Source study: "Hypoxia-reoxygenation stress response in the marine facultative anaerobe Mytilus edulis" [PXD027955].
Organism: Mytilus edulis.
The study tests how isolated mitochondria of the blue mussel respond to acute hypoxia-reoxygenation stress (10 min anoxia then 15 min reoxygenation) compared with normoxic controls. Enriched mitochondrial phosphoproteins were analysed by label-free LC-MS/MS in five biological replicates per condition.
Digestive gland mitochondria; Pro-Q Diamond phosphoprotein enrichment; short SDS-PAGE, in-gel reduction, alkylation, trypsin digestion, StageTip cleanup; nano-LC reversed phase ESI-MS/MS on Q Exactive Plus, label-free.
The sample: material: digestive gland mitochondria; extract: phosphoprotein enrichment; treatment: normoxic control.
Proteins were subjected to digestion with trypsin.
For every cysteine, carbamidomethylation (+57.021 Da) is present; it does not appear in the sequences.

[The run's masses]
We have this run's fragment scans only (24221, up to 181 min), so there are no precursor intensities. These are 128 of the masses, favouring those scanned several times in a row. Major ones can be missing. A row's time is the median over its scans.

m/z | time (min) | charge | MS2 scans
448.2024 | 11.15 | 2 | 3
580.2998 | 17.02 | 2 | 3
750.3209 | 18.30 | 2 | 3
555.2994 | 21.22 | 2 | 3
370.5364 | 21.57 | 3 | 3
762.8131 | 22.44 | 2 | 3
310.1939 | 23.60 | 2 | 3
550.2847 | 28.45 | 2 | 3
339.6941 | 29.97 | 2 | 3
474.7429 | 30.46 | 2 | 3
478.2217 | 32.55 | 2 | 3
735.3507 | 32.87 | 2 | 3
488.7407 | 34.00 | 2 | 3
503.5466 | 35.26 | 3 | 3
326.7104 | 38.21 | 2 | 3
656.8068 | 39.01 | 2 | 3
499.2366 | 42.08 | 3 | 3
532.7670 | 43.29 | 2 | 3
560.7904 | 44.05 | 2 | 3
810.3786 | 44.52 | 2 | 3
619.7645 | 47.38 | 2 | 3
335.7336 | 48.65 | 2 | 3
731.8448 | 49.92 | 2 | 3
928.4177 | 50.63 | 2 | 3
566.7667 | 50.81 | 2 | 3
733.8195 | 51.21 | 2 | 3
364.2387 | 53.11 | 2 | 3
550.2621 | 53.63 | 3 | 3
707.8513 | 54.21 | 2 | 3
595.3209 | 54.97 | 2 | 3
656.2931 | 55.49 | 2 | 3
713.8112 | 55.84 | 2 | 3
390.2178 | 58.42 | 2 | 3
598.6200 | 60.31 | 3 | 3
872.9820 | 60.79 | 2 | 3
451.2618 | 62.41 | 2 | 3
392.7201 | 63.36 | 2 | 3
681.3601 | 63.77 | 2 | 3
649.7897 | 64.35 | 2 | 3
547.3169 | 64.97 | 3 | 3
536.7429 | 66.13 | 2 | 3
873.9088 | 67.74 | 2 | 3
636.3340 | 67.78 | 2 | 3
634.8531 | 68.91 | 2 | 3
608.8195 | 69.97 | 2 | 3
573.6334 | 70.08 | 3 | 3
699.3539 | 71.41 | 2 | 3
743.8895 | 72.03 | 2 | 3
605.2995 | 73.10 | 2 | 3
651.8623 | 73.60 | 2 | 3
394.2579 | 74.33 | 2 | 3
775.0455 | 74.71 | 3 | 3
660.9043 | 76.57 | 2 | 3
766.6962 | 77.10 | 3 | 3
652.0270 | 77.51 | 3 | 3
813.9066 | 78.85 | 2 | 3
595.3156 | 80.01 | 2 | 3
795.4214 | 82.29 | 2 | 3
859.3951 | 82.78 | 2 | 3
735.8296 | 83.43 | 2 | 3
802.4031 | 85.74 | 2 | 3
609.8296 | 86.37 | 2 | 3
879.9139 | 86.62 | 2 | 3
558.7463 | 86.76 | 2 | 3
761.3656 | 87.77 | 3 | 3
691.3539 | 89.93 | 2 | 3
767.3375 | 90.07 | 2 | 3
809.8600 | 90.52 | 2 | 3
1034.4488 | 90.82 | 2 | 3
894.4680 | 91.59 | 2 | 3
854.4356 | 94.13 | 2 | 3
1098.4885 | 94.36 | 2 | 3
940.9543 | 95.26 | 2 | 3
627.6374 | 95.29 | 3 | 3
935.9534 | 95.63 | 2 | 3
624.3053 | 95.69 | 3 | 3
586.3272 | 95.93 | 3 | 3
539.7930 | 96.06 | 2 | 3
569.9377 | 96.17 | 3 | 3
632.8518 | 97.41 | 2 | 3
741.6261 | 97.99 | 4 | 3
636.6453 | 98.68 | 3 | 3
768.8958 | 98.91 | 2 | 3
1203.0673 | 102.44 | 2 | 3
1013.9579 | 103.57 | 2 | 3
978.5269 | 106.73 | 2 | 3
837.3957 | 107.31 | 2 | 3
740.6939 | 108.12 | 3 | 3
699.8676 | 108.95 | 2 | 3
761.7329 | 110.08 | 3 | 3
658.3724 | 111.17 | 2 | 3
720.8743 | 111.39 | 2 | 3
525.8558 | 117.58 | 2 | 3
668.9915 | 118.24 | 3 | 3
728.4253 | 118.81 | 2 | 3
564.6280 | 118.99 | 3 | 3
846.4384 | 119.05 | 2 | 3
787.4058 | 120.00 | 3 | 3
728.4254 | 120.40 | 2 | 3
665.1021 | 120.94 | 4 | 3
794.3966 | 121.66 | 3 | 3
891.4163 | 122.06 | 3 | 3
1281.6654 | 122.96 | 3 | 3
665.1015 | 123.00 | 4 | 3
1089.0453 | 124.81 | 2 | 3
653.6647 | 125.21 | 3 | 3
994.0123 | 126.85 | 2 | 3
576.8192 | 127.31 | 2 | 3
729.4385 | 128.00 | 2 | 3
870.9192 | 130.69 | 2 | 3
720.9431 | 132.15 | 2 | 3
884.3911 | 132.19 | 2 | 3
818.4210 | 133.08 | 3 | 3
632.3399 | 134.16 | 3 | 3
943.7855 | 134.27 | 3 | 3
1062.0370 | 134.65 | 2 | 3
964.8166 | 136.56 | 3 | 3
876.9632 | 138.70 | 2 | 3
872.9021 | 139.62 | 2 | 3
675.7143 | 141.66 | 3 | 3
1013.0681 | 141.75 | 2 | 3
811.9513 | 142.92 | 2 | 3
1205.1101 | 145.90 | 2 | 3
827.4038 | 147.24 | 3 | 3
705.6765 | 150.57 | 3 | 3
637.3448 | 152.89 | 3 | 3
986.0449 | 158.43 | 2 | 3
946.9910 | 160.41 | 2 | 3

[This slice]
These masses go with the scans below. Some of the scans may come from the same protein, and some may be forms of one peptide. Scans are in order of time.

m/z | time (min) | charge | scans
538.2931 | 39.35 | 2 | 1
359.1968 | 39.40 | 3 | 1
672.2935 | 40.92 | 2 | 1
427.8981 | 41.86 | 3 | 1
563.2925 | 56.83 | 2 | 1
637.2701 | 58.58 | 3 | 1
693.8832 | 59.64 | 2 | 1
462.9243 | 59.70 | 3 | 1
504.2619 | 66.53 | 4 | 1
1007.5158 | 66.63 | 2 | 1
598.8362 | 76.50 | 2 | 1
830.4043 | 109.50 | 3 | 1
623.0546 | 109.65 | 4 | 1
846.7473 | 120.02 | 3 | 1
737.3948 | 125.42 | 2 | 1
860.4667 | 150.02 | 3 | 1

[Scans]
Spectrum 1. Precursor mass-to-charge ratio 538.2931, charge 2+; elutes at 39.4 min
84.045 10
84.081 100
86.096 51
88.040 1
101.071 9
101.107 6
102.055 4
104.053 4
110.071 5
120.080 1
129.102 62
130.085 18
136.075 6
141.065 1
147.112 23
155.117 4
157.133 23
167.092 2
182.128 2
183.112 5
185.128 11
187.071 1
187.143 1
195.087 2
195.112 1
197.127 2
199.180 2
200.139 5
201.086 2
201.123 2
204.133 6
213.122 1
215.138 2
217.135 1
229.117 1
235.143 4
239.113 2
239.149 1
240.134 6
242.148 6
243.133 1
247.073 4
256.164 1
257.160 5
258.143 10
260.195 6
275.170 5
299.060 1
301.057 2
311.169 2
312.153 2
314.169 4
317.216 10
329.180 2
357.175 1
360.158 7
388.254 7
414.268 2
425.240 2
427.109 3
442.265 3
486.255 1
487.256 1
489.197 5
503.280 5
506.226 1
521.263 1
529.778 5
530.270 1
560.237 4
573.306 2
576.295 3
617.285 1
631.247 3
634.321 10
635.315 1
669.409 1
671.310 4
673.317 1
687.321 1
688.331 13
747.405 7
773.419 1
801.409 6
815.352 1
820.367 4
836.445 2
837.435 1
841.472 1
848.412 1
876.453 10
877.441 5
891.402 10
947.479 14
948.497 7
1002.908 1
Ranked matches:
* KAEIMDLQK: confident
Fragment assignments: 147.112 y1 +K, 275.170 y2 +Q, 388.254 y3 +L, 503.280 y4 +D, 634.321 y5 +M, 747.405 y6 +I, 876.453 y7 +E, 947.479 y8 +A, 200.139 b2 +KA, 329.180 b3 +E, 442.265 b4 +I, 573.306 b5 +M, 688.331 b6 +D, 801.409 b7 +L, 129.102 y1-H2O, 130.085 y1-NH3, 257.160 y2-H2O, 258.143 y2-NH3, 486.255 y4-NH3, 182.128 b2-H2O, 183.112 b2-NH3, 311.169 b3-H2O, 312.153 b3-NH3, 425.240 b4-NH3, 213.122 b4-NH3++, 671.310 b6-NH3, 101.107 a1, 414.268 a4, 773.419 a7, 529.778 prec-NH3++, 314.169 int(AEI), 357.175 int(DLQ), 360.158 int(IMD), 489.197 int(EIMD), 84.045 imm E-H2O, 84.081 imm K-NH3, 86.096 imm L/I, 88.040 imm D, 101.071 imm Q, 102.055 imm E, 104.053 imm M

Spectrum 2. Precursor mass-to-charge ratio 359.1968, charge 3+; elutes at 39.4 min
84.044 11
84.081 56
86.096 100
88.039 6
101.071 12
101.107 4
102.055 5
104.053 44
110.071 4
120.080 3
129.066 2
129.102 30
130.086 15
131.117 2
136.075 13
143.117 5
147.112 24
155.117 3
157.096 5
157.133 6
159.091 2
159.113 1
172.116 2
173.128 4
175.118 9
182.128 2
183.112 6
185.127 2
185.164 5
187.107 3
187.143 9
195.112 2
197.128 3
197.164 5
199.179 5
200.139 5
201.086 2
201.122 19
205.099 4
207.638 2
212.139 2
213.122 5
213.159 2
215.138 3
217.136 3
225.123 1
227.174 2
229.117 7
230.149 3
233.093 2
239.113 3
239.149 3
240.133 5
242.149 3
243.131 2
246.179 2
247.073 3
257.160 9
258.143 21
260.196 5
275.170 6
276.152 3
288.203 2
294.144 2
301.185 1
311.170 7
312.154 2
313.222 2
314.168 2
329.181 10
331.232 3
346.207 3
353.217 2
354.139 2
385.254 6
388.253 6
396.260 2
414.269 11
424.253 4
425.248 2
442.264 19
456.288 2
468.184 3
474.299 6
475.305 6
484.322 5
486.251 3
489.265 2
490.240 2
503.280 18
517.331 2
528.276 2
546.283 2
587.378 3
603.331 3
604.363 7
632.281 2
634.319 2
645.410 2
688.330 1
The same neutral mass as scan 1, in a different charge state and at about the same time. The peaks in common include scan 1's b3, b4, b6, y1, y2, y3, y4 and y5.
Ranked matches:
* KAEIMDLQK: confident
Fragment assignments: 147.112 y1 +K, 275.170 y2 +Q, 388.253 y3 +L, 503.280 y4 +D, 634.319 y5 +M, 200.139 b2 +KA, 329.181 b3 +E, 442.264 b4 +I, 688.330 b6 +MD, 129.102 y1-H2O, 130.086 y1-NH3, 257.160 y2-H2O, 258.143 y2-NH3, 486.251 y4-NH3, 182.128 b2-H2O, 183.112 b2-NH3, 311.170 b3-H2O, 312.154 b3-NH3, 424.253 b4-H2O, 213.122 b4-NH3++, 101.107 a1, 301.185 a3, 414.269 a4, 201.086 int(AE), 201.122 int(DL-CO), 215.138 int(EI-CO), 225.123 int(EI-H2O), 229.117 int(DL), 242.149 int(LQ), 243.131 int(EI), 247.073 int(MD), 314.168 int(AEI), 84.044 imm E-H2O, 84.081 imm K-NH3, 86.096 imm L/I, 88.039 imm D, 101.071 imm Q, 102.055 imm E, 104.053 imm M

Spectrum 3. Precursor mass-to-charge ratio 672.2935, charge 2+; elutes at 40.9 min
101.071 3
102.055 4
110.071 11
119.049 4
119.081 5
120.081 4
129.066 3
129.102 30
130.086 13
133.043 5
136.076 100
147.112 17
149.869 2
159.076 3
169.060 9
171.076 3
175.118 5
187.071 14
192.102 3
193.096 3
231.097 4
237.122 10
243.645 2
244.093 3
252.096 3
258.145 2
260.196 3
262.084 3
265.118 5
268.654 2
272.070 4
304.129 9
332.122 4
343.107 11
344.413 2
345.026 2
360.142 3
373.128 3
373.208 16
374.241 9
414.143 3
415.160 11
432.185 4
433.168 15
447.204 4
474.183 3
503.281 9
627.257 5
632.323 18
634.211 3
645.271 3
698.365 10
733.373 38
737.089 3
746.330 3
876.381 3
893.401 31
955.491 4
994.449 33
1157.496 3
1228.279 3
Ranked matches:
* EGYTCTEENIK: confident
Fragment assignments: 147.112 y1 +K, 260.196 y2 +I, 374.241 y3 +N, 503.281 y4 +E, 632.323 y5 +E, 733.373 y6 +T, 893.401 y7 +C, 447.204 y7++, 994.449 y8 +T, 187.071 b2 +EG, 129.102 y1-H2O, 130.086 y1-NH3, 876.381 y7-NH3, 169.060 b2-H2O, 332.122 b3-H2O, 433.168 b4-H2O, 102.055 a1, 159.076 a2, 231.097 int(TE), 237.122 int(YT-CO), 244.093 int(EN), 262.084 int(TC), 265.118 int(YT), 474.183 int(TEEN), 133.043 imm C(cam), 136.076 imm Y

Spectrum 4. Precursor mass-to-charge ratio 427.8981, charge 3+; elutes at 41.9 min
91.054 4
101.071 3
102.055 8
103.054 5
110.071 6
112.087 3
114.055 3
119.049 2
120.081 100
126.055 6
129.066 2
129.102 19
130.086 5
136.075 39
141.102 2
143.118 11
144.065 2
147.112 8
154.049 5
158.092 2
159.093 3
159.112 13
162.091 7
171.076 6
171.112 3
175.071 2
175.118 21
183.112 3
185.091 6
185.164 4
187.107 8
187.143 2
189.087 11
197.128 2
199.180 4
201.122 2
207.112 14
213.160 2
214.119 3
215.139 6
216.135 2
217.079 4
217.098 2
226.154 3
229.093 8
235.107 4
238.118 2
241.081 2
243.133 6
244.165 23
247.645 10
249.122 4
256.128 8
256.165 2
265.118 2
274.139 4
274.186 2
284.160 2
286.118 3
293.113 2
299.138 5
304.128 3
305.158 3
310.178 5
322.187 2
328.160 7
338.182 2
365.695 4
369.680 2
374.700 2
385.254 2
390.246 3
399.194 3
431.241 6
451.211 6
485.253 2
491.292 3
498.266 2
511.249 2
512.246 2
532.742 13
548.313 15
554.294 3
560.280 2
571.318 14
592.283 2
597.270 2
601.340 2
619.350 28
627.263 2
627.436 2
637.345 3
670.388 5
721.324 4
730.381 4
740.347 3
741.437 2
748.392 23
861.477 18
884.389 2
Ranked matches:
* FSSVLEAGTSKR: confident
Fragment assignments: 175.118 y1 +R, 390.246 y3 +SK, 491.292 y4 +T, 548.313 y5 +G, 619.350 y6 +A, 310.178 y6++, 748.392 y7 +E, 374.700 y7++, 861.477 y8 +L, 431.241 y8++, 235.107 b2 +FS, 158.092 y1-NH3, 601.340 y6-H2O, 730.381 y7-H2O, 365.695 y7-H2O++, 217.098 b2-H2O, 304.128 b3-H2O, 207.112 a2, 256.128 int(SSV-H2O), 274.139 int(SSV), 102.055 imm E, 112.087 imm R-NH3, 120.081 imm F

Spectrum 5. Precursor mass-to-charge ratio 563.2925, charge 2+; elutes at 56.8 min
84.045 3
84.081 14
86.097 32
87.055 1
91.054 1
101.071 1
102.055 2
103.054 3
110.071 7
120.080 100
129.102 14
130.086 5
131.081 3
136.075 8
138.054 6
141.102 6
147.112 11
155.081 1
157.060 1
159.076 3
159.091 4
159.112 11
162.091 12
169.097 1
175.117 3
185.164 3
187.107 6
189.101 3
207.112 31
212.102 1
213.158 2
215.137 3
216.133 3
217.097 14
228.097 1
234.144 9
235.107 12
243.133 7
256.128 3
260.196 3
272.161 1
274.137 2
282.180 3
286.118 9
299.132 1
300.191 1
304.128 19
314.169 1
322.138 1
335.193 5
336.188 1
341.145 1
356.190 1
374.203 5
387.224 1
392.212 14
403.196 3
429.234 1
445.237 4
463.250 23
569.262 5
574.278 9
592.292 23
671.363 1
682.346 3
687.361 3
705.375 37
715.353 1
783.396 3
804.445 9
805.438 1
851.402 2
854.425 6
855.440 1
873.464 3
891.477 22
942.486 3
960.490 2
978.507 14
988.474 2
Against scan 4, this peptide measures about 156.10 Da lighter. Shared peaks include that scan's b2. Shifted by that mass: that scan's y3 to 234.144 (y2 here), y4 to 335.193 (y3 here), y5 to 392.212 (y4 here), y6 to 463.250 (y5 here), y7 to 592.292 (y6 here).
Ranked matches:
* FSSVLEAGTSK: confident
Fragment assignments: 147.112 y1 +K, 234.144 y2 +S, 335.193 y3 +T, 392.212 y4 +G, 463.250 y5 +A, 592.292 y6 +E, 705.375 y7 +L, 804.445 y8 +V, 891.477 y9 +S, 978.507 y10 +S, 235.107 b2 +FS, 322.138 b3 +S, 129.102 y1-H2O, 130.086 y1-NH3, 216.133 y2-H2O, 374.203 y4-H2O, 445.237 y5-H2O, 574.278 y6-H2O, 687.361 y7-H2O, 873.464 y9-H2O, 960.490 y10-H2O, 217.097 b2-H2O, 304.128 b3-H2O, 403.196 b4-H2O, 207.112 a2, 131.081 int(GT-CO), 159.076 int(GT), 159.112 int(SV-CO), 169.097 int(SV-H2O), 185.164 int(VL-CO), 187.107 int(SV), 213.158 int(VL), 215.137 int(LE-CO), 243.133 int(LE), 256.128 int(SSV-H2O), 274.137 int(SSV), 282.180 int(SVL-H2O), 300.191 int(SVL), 314.169 int(LEA), 387.224 int(SSVL), 429.234 int(SVLE), 84.045 imm E-H2O, 84.081 imm K-NH3, 86.097 imm L/I, 102.055 imm E, 120.080 imm F

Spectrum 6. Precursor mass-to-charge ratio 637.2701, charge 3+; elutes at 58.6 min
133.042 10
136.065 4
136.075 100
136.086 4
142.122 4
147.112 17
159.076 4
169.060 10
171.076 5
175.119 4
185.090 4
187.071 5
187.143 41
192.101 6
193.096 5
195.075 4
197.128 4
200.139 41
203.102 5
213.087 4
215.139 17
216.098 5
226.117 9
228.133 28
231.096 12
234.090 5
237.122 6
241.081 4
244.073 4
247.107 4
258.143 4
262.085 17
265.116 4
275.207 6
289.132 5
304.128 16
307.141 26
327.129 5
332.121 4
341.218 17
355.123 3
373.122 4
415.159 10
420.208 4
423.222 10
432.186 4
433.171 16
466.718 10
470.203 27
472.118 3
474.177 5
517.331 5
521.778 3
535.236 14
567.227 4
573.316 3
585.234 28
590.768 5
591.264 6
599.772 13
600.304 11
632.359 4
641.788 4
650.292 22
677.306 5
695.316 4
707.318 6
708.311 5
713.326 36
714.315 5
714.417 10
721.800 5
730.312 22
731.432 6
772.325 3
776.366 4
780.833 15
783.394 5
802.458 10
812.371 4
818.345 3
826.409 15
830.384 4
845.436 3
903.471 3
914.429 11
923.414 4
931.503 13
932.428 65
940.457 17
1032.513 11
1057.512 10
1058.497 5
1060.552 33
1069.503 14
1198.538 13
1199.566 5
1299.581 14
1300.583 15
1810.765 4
Against scan 3, the neutral mass is about 566.22 Da heavier. Recurring here: that scan's b2 and y1. Moved by the same mass: that scan's y2 to 826.409 (y6 here), y3 to 940.457 (y7 here), y4 to 1069.503 (y8 here), y5 to 1198.538 (y9 here), y6 to 1299.581 (y10 here).
Ranked matches:
* EGYTCTEENIKDYCK: confident
Fragment assignments: 147.112 y1 +K, 307.141 y2 +C, 470.203 y3 +Y, 585.234 y4 +D, 713.326 y5 +K, 826.409 y6 +I, 940.457 y7 +N, 1069.503 y8 +E, 1198.538 y9 +E, 599.772 y9++, 1299.581 y10 +T, 650.292 y10++, 730.312 y11++ +C, 780.833 y12++ +T, 187.071 b2 +EG, 289.132 y2-H2O, 567.227 y4-H2O, 695.316 y5-H2O, 923.414 y7-NH3, 590.768 y9-H2O++, 591.264 y9-NH3++, 641.788 y10-NH3++, 721.800 y11-NH3++, 772.325 y12-NH3++, 169.060 b2-H2O, 332.121 b3-H2O, 433.171 b4-H2O, 159.076 a2, 200.139 int(NI-CO), 203.102 int(TE-CO), 213.087 int(TE-H2O), 228.133 int(NI), 231.096 int(TE), 234.090 int(TC-CO), 237.122 int(YT-CO), 244.073 int(TC-H2O), 247.107 int(YT-H2O), 262.085 int(TC), 265.116 int(YT), 133.042 imm C(cam), 136.075 imm Y, 1300.583 y10 13C

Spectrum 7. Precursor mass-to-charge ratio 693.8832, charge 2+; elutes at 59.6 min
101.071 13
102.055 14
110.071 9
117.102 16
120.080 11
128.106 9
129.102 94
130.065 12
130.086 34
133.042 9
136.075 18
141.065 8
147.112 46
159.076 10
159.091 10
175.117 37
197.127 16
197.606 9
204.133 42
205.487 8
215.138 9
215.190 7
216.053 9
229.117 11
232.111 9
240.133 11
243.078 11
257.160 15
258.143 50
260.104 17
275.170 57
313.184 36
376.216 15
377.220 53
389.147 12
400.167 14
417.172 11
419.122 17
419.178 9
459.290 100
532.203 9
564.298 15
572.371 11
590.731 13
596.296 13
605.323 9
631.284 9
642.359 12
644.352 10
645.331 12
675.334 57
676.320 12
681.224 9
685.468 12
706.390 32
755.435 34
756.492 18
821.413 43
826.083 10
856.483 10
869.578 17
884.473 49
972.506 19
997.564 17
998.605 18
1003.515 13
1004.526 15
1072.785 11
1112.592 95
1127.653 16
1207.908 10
Ranked matches:
* VCEEIAILPSKK: confident
Fragment assignments: 147.112 y1 +K, 459.290 y4 +PSK, 572.371 y5 +L, 685.468 y6 +I, 756.492 y7 +A, 869.578 y8 +I, 998.605 y9 +E, 1127.653 y10 +E, 644.352 y11++ +C, 260.104 b2 +VC, 389.147 b3 +E, 631.284 b5 +EI, 129.102 y1-H2O, 130.086 y1-NH3, 232.111 a2, 313.184 int(PSK), 419.122 int(CEE), 532.203 int(CEEI), 102.055 imm E, 133.042 imm C(cam)

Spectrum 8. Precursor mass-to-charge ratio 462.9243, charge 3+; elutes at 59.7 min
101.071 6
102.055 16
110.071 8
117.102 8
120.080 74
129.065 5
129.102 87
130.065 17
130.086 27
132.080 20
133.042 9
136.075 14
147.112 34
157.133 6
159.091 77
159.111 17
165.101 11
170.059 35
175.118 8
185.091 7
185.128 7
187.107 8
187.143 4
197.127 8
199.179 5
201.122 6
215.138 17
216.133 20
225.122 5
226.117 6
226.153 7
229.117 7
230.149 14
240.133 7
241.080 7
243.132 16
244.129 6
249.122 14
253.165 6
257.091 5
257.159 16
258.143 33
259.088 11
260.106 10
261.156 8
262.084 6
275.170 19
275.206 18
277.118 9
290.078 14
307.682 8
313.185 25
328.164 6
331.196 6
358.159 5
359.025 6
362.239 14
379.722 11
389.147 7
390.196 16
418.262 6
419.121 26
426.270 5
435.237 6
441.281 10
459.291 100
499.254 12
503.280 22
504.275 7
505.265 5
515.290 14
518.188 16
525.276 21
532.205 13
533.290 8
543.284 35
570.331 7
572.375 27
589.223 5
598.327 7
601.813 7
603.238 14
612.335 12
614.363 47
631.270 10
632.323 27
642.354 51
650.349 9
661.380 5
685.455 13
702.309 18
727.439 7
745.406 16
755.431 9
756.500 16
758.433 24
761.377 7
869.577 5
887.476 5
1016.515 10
The same neutral mass as scan 7, at another charge and at about the same time. Shared peaks include that scan's b3, b5, y1, y4, y5, y6, y7 and y8.
Ranked matches:
* VCEEIAILPSKK: probable
Fragment assignments: 147.112 y1 +K, 275.206 y2 +K, 362.239 y3 +S, 459.291 y4 +P, 230.149 y4++, 572.375 y5 +L, 685.455 y6 +I, 756.500 y7 +A, 869.577 y8 +I, 260.106 b2 +VC, 389.147 b3 +E, 518.188 b4 +E, 631.270 b5 +I, 702.309 b6 +A, 129.102 y1-H2O, 130.086 y1-NH3, 441.281 y4-H2O, 313.185 int(PSK), 419.121 int(CEE), 426.270 int(LPSK), 532.205 int(CEEI), 102.055 imm E, 133.042 imm C(cam)

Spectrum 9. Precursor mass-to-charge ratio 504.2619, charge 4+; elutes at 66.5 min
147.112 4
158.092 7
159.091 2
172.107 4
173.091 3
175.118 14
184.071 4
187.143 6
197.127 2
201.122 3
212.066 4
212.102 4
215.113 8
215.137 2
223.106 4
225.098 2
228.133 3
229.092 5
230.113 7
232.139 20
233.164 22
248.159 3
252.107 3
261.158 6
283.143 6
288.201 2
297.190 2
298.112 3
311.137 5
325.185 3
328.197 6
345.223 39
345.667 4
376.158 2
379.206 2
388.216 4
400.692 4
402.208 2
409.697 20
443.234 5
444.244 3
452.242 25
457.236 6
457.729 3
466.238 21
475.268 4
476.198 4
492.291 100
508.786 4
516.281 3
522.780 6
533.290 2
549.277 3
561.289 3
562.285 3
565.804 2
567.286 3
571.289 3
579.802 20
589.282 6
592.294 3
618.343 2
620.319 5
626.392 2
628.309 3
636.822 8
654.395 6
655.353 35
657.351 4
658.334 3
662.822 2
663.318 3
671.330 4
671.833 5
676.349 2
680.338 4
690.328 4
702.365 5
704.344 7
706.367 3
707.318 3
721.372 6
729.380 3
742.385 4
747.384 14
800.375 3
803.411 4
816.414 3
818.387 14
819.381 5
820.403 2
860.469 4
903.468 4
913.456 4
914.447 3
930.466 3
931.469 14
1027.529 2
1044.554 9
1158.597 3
Ranked matches:
* GATLSHHNILNNSYFIGR: confident
Fragment assignments: 175.118 y1 +R, 232.139 y2 +G, 345.223 y3 +I, 492.291 y4 +F, 655.353 y5 +Y, 742.385 y6 +S, 230.113 b3 +GAT, 567.286 b6 +LSH, 704.344 b7 +H, 818.387 b8 +N, 409.697 b8++, 931.469 b9 +I, 466.238 b9++, 1044.554 b10 +L, 522.780 b10++, 1158.597 b11 +N, 579.802 b11++, 636.822 b12++ +N, 680.338 b13++ +S, 158.092 y1-NH3, 215.113 y2-NH3, 328.197 y3-NH3, 475.268 y4-NH3, 212.102 b3-H2O, 325.185 b4-H2O, 549.277 b6-H2O, 800.375 b8-H2O, 400.692 b8-H2O++, 913.456 b9-H2O, 914.447 b9-NH3, 457.236 b9-H2O++, 457.729 b9-NH3++, 1027.529 b10-NH3, 571.289 b11-NH3++, 628.309 b12-NH3++, 671.330 b13-H2O++, 676.349 a7, 173.091 int(AT), 187.143 int(TL-CO), 197.127 int(TL-H2O), 201.122 int(LS), 215.137 int(TL), 225.098 int(SH), 228.133 int(NI), 229.092 int(NN), 233.164 int(FI-CO), 252.107 int(HN), 261.158 int(FI), 283.143 int(YF-CO), 311.137 int(YF), 476.198 int(SHHN), 671.833 b13-H2O++ 13C

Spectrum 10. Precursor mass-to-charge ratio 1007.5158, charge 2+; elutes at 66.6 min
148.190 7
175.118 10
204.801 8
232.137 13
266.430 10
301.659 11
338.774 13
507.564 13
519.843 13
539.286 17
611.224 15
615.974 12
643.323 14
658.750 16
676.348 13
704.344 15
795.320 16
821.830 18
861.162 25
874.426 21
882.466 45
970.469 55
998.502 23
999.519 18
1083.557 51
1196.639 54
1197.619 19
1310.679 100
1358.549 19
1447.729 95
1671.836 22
Same neutral mass as scan 9, in a different charge state and at about the same time. Recurring here: scan 9's b7, y1 and y2.
Ranked matches:
* GATLSHHNILNNSYFIGR: probable
Fragment assignments: 175.118 y1 +R, 232.137 y2 +G, 970.469 y8, 1083.557 y9 +L, 1196.639 y10 +I, 1310.679 y11 +N, 1447.729 y12 +H, 1671.836 y14 +SH, 704.344 b7, 676.348 a7, 998.502 prec-H2O++

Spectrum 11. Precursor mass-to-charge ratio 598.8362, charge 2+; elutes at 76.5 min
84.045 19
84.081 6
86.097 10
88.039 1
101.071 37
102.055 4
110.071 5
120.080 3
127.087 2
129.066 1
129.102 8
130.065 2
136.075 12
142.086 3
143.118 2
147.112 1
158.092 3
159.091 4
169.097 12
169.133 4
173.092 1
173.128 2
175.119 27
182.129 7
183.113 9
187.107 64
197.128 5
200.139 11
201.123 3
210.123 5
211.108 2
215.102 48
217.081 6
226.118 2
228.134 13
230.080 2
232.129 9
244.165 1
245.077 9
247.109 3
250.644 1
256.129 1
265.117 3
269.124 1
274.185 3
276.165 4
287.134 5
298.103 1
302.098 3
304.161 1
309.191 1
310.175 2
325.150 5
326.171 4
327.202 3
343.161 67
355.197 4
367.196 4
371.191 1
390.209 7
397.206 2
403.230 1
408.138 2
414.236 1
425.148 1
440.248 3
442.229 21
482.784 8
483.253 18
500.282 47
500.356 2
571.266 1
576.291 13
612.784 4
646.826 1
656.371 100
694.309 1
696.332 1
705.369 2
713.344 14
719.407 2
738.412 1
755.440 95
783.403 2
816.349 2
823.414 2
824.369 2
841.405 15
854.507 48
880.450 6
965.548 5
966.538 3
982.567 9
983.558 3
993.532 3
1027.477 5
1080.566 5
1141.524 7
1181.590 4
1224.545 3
Ranked matches:
* DVQVVGVPVER: confident
Fragment assignments: 175.119 y1 +R, 304.161 y2 +E, 403.230 y3 +V, 500.282 y4 +P, 656.371 y6 +GV, 755.440 y7 +V, 854.507 y8 +V, 982.567 y9 +Q, 215.102 b2 +DV, 343.161 b3 +Q, 442.229 b4 +V, 158.092 y1-NH3, 287.134 y2-NH3, 483.253 y4-NH3, 738.412 y7-NH3, 965.548 y9-NH3, 482.784 y9-H2O++, 325.150 b3-H2O, 88.039 a1, 187.107 a2, 414.236 a4, 169.133 int(VP-CO), 197.128 int(VP), 200.139 int(VQ-CO), 228.134 int(VQ), 326.171 int(PVE), 327.202 int(VQV), 84.045 imm E-H2O, 101.071 imm Q, 102.055 imm E
Looks chimeric with: VDEYM(+15.99)NWQHWNTR (3+, m/z 598.93): 276.165 y2, 390.209 y3, 576.291 y4, 713.344 y5, 841.405 y6, 1141.524 y8

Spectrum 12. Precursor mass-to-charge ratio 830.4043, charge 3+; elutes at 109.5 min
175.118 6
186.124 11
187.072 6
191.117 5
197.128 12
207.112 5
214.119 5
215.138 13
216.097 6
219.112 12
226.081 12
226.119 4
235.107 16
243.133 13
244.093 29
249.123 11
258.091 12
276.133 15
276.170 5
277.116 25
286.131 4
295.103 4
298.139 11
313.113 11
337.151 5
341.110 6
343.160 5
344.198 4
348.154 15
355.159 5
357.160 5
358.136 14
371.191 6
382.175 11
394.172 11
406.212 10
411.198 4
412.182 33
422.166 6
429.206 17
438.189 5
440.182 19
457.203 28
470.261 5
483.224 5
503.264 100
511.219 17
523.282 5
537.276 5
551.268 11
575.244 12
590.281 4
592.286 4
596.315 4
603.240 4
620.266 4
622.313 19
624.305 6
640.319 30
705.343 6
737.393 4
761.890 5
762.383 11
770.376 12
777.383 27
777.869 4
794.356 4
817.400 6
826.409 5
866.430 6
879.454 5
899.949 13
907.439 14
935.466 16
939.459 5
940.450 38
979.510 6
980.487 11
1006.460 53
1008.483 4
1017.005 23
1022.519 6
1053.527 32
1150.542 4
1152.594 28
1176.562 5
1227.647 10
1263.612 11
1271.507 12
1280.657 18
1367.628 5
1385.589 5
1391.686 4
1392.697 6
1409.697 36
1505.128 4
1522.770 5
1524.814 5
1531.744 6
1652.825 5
Ranked matches:
* GGENVYAFEIEQVIYHHPCVK: confident
Fragment assignments: 406.212 y3 +CVK, 503.264 y4 +P, 640.319 y5 +H, 777.383 y6 +H, 940.450 y7 +Y, 1053.527 y8 +I, 1152.594 y9 +V, 1280.657 y10 +Q, 1409.697 y11 +E, 705.343 y11++, 1522.770 y12 +I, 761.890 y12++, 826.409 y13++ +E, 899.949 y14++ +F, 935.466 y15++ +A, 1017.005 y16++ +Y, 244.093 b3 +GGE, 358.136 b4 +N, 457.203 b5 +V, 620.266 b6 +Y, 1263.612 y10-NH3, 1391.686 y11-H2O, 817.400 y13-H2O++, 1008.483 y16-NH3++, 226.081 b3-H2O, 341.110 b4-NH3, 440.182 b5-NH3, 603.240 b6-NH3, 1531.744 b14-H2O, 216.097 a3, 429.206 a5, 186.124 int(NV-CO), 187.072 int(GE), 191.117 int(AF-CO), 207.112 int(YA-CO), 214.119 int(NV), 215.138 int(EI-CO), 219.112 int(AF), 235.107 int(YA), 243.133 int(EI), 249.123 int(FE-CO), 258.091 int(PC), 277.116 int(FE), 343.160 int(ENV), 348.154 int(AFE), 357.160 int(PCV), 371.191 int(IEQ), 382.175 int(YAF), 438.189 int(YHH), 470.261 int(IEQV), 511.219 int(YAFE), 551.268 int(IYHH), 1392.697 y11-H2O 13C

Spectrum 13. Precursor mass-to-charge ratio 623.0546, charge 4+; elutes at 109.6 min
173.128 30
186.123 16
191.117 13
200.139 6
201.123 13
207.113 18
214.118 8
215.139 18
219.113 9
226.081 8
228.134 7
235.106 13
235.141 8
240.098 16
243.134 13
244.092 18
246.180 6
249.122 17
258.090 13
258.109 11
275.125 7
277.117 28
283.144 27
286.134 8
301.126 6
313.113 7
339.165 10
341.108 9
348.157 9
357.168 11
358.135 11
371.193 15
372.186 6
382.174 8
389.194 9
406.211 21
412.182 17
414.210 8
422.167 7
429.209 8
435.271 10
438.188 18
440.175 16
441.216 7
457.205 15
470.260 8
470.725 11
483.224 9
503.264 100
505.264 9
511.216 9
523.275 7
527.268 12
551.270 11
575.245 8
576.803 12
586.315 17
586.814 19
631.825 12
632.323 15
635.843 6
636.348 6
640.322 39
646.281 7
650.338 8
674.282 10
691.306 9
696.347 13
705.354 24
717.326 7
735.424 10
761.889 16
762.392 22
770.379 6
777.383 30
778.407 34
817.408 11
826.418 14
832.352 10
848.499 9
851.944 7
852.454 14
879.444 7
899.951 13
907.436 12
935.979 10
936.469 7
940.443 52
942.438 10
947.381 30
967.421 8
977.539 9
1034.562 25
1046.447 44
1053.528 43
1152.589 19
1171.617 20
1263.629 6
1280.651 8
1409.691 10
The same neutral mass as scan 12, at another charge and at about the same time. The peaks in common include scan 12's y8, y9, y10, y11, y11++, y12++, y13++ and y14++.
Ranked matches:
* GGENVYAFEIEQVIYHHPCVK: confident
Fragment assignments: 246.180 y2 +VK, 406.211 y3 +C, 503.264 y4 +P, 640.322 y5 +H, 777.383 y6 +H, 389.194 y6++, 940.443 y7 +Y, 470.725 y7++, 1053.528 y8 +I, 527.268 y8++, 1152.589 y9 +V, 576.803 y9++, 1280.651 y10 +Q, 1409.691 y11 +E, 705.354 y11++, 761.889 y12++ +I, 826.418 y13++ +E, 899.951 y14++ +F, 244.092 b3 +GGE, 358.135 b4 +N, 457.205 b5 +V, 691.306 b7 +YA, 967.421 b9 +FE, 1263.629 y10-NH3, 632.323 y10-NH3++, 696.347 y11-H2O++, 817.408 y13-H2O++, 226.081 b3-H2O, 341.108 b4-NH3, 440.175 b5-NH3, 674.282 b7-NH3, 429.209 a5, 186.123 int(NV-CO), 191.117 int(AF-CO), 200.139 int(QV-CO), 207.113 int(YA-CO), 214.118 int(NV), 215.139 int(EI-CO), 219.113 int(AF), 228.134 int(QV), 235.106 int(YA), 240.098 int(EQ-H2O), 243.134 int(EI), 249.122 int(FE-CO), 258.090 int(PC), 258.109 int(EQ), 275.125 int(HH), 277.117 int(FE), 301.126 int(YH), 348.157 int(AFE), 371.193 int(IEQ), 382.174 int(YAF), 414.210 int(IYH), 438.188 int(YHH), 470.260 int(IEQV), 511.216 int(YAFE), 551.270 int(IYHH), 762.392 y12++ 13C

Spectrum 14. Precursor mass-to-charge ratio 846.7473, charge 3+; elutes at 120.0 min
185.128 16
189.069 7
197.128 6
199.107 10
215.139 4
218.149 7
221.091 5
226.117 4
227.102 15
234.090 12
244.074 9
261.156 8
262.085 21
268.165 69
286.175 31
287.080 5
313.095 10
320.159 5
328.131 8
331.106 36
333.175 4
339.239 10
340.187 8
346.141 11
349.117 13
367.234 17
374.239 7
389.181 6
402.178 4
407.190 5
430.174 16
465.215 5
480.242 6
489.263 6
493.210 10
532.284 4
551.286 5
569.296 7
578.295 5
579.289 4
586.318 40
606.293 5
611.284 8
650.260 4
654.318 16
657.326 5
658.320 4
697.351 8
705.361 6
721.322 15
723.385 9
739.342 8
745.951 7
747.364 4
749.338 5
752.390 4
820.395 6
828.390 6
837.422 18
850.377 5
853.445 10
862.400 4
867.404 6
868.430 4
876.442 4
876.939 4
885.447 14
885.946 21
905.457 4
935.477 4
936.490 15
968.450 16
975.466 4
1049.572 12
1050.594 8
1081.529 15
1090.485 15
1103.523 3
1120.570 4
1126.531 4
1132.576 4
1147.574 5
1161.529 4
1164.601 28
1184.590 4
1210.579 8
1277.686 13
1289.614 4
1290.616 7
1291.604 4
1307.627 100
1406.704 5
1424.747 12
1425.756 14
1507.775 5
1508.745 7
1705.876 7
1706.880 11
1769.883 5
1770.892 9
Ranked matches:
* CTSVYGVPTM(+15.99)FIDIVNHPDLNK at M+2: confident
Fragment assignments: 261.156 y2 +NK, 374.239 y3 +L, 489.263 y4 +D, 586.318 y5 +P, 723.385 y6 +H, 837.422 y7 +N, 936.490 y8 +V, 1049.572 y9 +I, 1164.601 y10 +D, 1277.686 y11 +I, 1424.747 y12 +F, 1769.883 y15 +PTM(+15.99), 885.447 y15++, 262.085 b2 +CT, 349.117 b3 +S, 569.296 y5-NH3, 705.361 y6-H2O, 820.395 y7-NH3, 1147.574 y10-NH3, 853.445 y15-CH4SO++, 876.442 y15-H2O++, 876.939 y15-NH3++, 244.074 b2-H2O, 331.106 b3-H2O, 430.174 b4-H2O, 650.260 b6-H2O, 234.090 a2, 320.159 int(VYG), 328.131 int(PTM(+15.99)-H2O), 346.141 int(PTM(+15.99)), 407.190 int(SVYG), 493.210 int(PTM(+15.99)F), 606.293 int(PTM(+15.99)FI), 721.322 int(PTM(+15.99)FID), 885.946 y15++ 13C, 1425.756 y12 13C, 1770.892 y15 13C

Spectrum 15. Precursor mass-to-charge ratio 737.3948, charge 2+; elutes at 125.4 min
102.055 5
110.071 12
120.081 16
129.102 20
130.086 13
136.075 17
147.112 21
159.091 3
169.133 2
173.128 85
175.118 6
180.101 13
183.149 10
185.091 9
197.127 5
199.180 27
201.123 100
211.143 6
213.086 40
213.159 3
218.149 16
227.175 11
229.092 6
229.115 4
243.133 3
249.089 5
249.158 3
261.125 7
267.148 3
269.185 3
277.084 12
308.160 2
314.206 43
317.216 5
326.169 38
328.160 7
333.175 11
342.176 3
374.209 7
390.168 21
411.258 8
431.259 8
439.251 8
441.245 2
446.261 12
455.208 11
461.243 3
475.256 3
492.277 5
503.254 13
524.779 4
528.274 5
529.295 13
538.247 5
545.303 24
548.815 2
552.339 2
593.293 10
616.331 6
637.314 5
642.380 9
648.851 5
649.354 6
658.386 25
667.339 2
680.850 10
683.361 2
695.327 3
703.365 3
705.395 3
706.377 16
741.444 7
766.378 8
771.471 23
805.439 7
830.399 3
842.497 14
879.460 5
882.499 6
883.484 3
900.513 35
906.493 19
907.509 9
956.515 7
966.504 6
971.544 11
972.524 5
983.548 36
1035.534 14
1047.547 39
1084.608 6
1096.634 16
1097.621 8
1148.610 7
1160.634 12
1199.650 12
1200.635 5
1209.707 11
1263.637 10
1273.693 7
Ranked matches:
* LPDLETVIM(+15.99)IGEK: confident
Fragment assignments: 147.112 y1 +K, 333.175 y3 +GE, 446.261 y4 +I, 593.293 y5 +M(+15.99), 706.377 y6 +I, 805.439 y7 +V, 906.493 y8 +T, 1035.534 y9 +E, 1148.610 y10 +L, 1263.637 y11 +D, 680.850 y12++ +P, 211.143 b2 +LP, 326.169 b3 +D, 439.251 b4 +L, 129.102 y1-H2O, 130.086 y1-NH3, 529.295 y5-CH4SO, 642.380 y6-CH4SO, 741.444 y7-CH4SO, 842.497 y8-CH4SO, 1199.650 y11-CH4SO, 648.851 y12-CH4SO++, 308.160 b3-H2O, 183.149 a2, 411.258 a4, 705.395 prec-CH4SO++, 102.055 imm E, 649.354 y12-CH4SO++ 13C
Looks chimeric with: TVLIM(+15.99)ELINNVAK (2+, m/z 737.42): 201.123 b2, 218.149 y2, 314.206 b3, 317.216 y3, 431.259 y4, 545.303 y5, 658.386 y6, 703.365 b6, 771.471 y7, 900.513 y8, 1047.547 y9, 1160.634 y10

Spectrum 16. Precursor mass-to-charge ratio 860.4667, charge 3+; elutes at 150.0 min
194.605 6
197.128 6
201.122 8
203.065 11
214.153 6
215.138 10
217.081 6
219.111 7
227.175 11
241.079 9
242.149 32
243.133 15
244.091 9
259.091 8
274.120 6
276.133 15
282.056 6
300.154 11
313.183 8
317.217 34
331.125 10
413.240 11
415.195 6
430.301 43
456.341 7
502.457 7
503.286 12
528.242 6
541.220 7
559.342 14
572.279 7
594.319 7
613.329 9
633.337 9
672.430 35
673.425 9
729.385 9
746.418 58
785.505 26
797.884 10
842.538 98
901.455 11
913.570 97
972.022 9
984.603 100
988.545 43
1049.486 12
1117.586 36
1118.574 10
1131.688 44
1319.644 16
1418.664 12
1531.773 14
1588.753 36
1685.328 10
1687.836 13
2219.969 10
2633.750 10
Ranked matches:
* KTFQQILEESDQFAAGLLELGIK at M+1: confident
Fragment assignments: 317.217 y3 +GIK, 430.301 y4 +L, 559.342 y5 +E, 672.430 y6 +L, 785.505 y7 +L, 842.538 y8 +G, 913.570 y9 +A, 984.603 y10 +A, 1131.688 y11 +F, 633.337 b5, 746.418 b6 +I, 988.545 b8 +LE, 1117.586 b9 +E, 1319.644 b11 +SD, 797.884 b13++ +QF, 729.385 b6-NH3, 203.065 int(SD), 214.153 int(QI-CO), 215.138 int(LE-CO), 217.081 int(ES), 219.111 int(FA), 227.175 int(IL), 241.079 int(EE-H2O), 242.149 int(QI), 243.133 int(LE), 244.091 int(DQ), 259.091 int(EE), 276.133 int(FQ), 300.154 int(ELG), 331.125 int(SDQ), 413.240 int(GLLE)

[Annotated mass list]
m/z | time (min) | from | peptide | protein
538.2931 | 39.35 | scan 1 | KAEIMDLQK | Medium-chain acyl-CoA ligase ACSF2, mitochondrial (A0A8S3R3R6)
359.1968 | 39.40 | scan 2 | KAEIMDLQK | Medium-chain acyl-CoA ligase ACSF2, mitochondrial (A0A8S3R3R6)
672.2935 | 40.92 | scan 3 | EGYTCTEENIK | Medium-chain acyl-CoA ligase ACSF2, mitochondrial (A0A8S3R3R6)
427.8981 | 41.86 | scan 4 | FSSVLEAGTSKR | Medium-chain acyl-CoA ligase ACSF2, mitochondrial (A0A8S3R3R6)
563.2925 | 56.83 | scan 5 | FSSVLEAGTSK | Medium-chain acyl-CoA ligase ACSF2, mitochondrial (A0A8S3R3R6)
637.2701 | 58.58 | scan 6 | EGYTCTEENIKDYCK | Medium-chain acyl-CoA ligase ACSF2, mitochondrial (A0A8S3R3R6)
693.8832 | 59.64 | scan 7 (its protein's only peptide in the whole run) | VCEEIAILPSKK | Small ribosomal subunit protein eS17 (A0A8S3QLB0) (rests on one peptide)
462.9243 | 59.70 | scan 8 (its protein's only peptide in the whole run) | VCEEIAILPSKK | Small ribosomal subunit protein eS17 (A0A8S3QLB0) (rests on one peptide)
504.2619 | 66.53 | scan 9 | GATLSHHNILNNSYFIGR | Medium-chain acyl-CoA ligase ACSF2, mitochondrial (A0A8S3R3R6)
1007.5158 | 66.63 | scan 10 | GATLSHHNILNNSYFIGR | Medium-chain acyl-CoA ligase ACSF2, mitochondrial (A0A8S3R3R6)
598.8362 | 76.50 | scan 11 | DVQVVGVPVER | Medium-chain acyl-CoA ligase ACSF2, mitochondrial (A0A8S3R3R6)
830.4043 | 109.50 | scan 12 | GGENVYAFEIEQVIYHHPCVK | Medium-chain acyl-CoA ligase ACSF2, mitochondrial (A0A8S3R3R6)
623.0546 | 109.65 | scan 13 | GGENVYAFEIEQVIYHHPCVK | Medium-chain acyl-CoA ligase ACSF2, mitochondrial (A0A8S3R3R6)
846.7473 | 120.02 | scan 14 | CTSVYGVPTM(+15.99)FIDIVNHPDLNK at M+2 | Medium-chain acyl-CoA ligase ACSF2, mitochondrial (A0A8S3R3R6)
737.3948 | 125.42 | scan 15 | LPDLETVIM(+15.99)IGEK | Medium-chain acyl-CoA ligase ACSF2, mitochondrial (A0A8S3R3R6)
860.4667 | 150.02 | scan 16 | KTFQQILEESDQFAAGLLELGIK at M+1 | Medium-chain acyl-CoA ligase ACSF2, mitochondrial (A0A8S3R3R6)

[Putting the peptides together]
- Scans 1, 2, 3, 4, 5, 6, 9, 10, 11, 12, 13, 14, 15 and 16: 11 peptides of Medium-chain acyl-CoA ligase ACSF2, mitochondrial (MEDL_16277, A0A8S3R3R6). These scans cover residues 750-772, 860-872, 880-900, 922-939, 997-1018, 1162-1193 and 1206-1220 of its 1263 residues.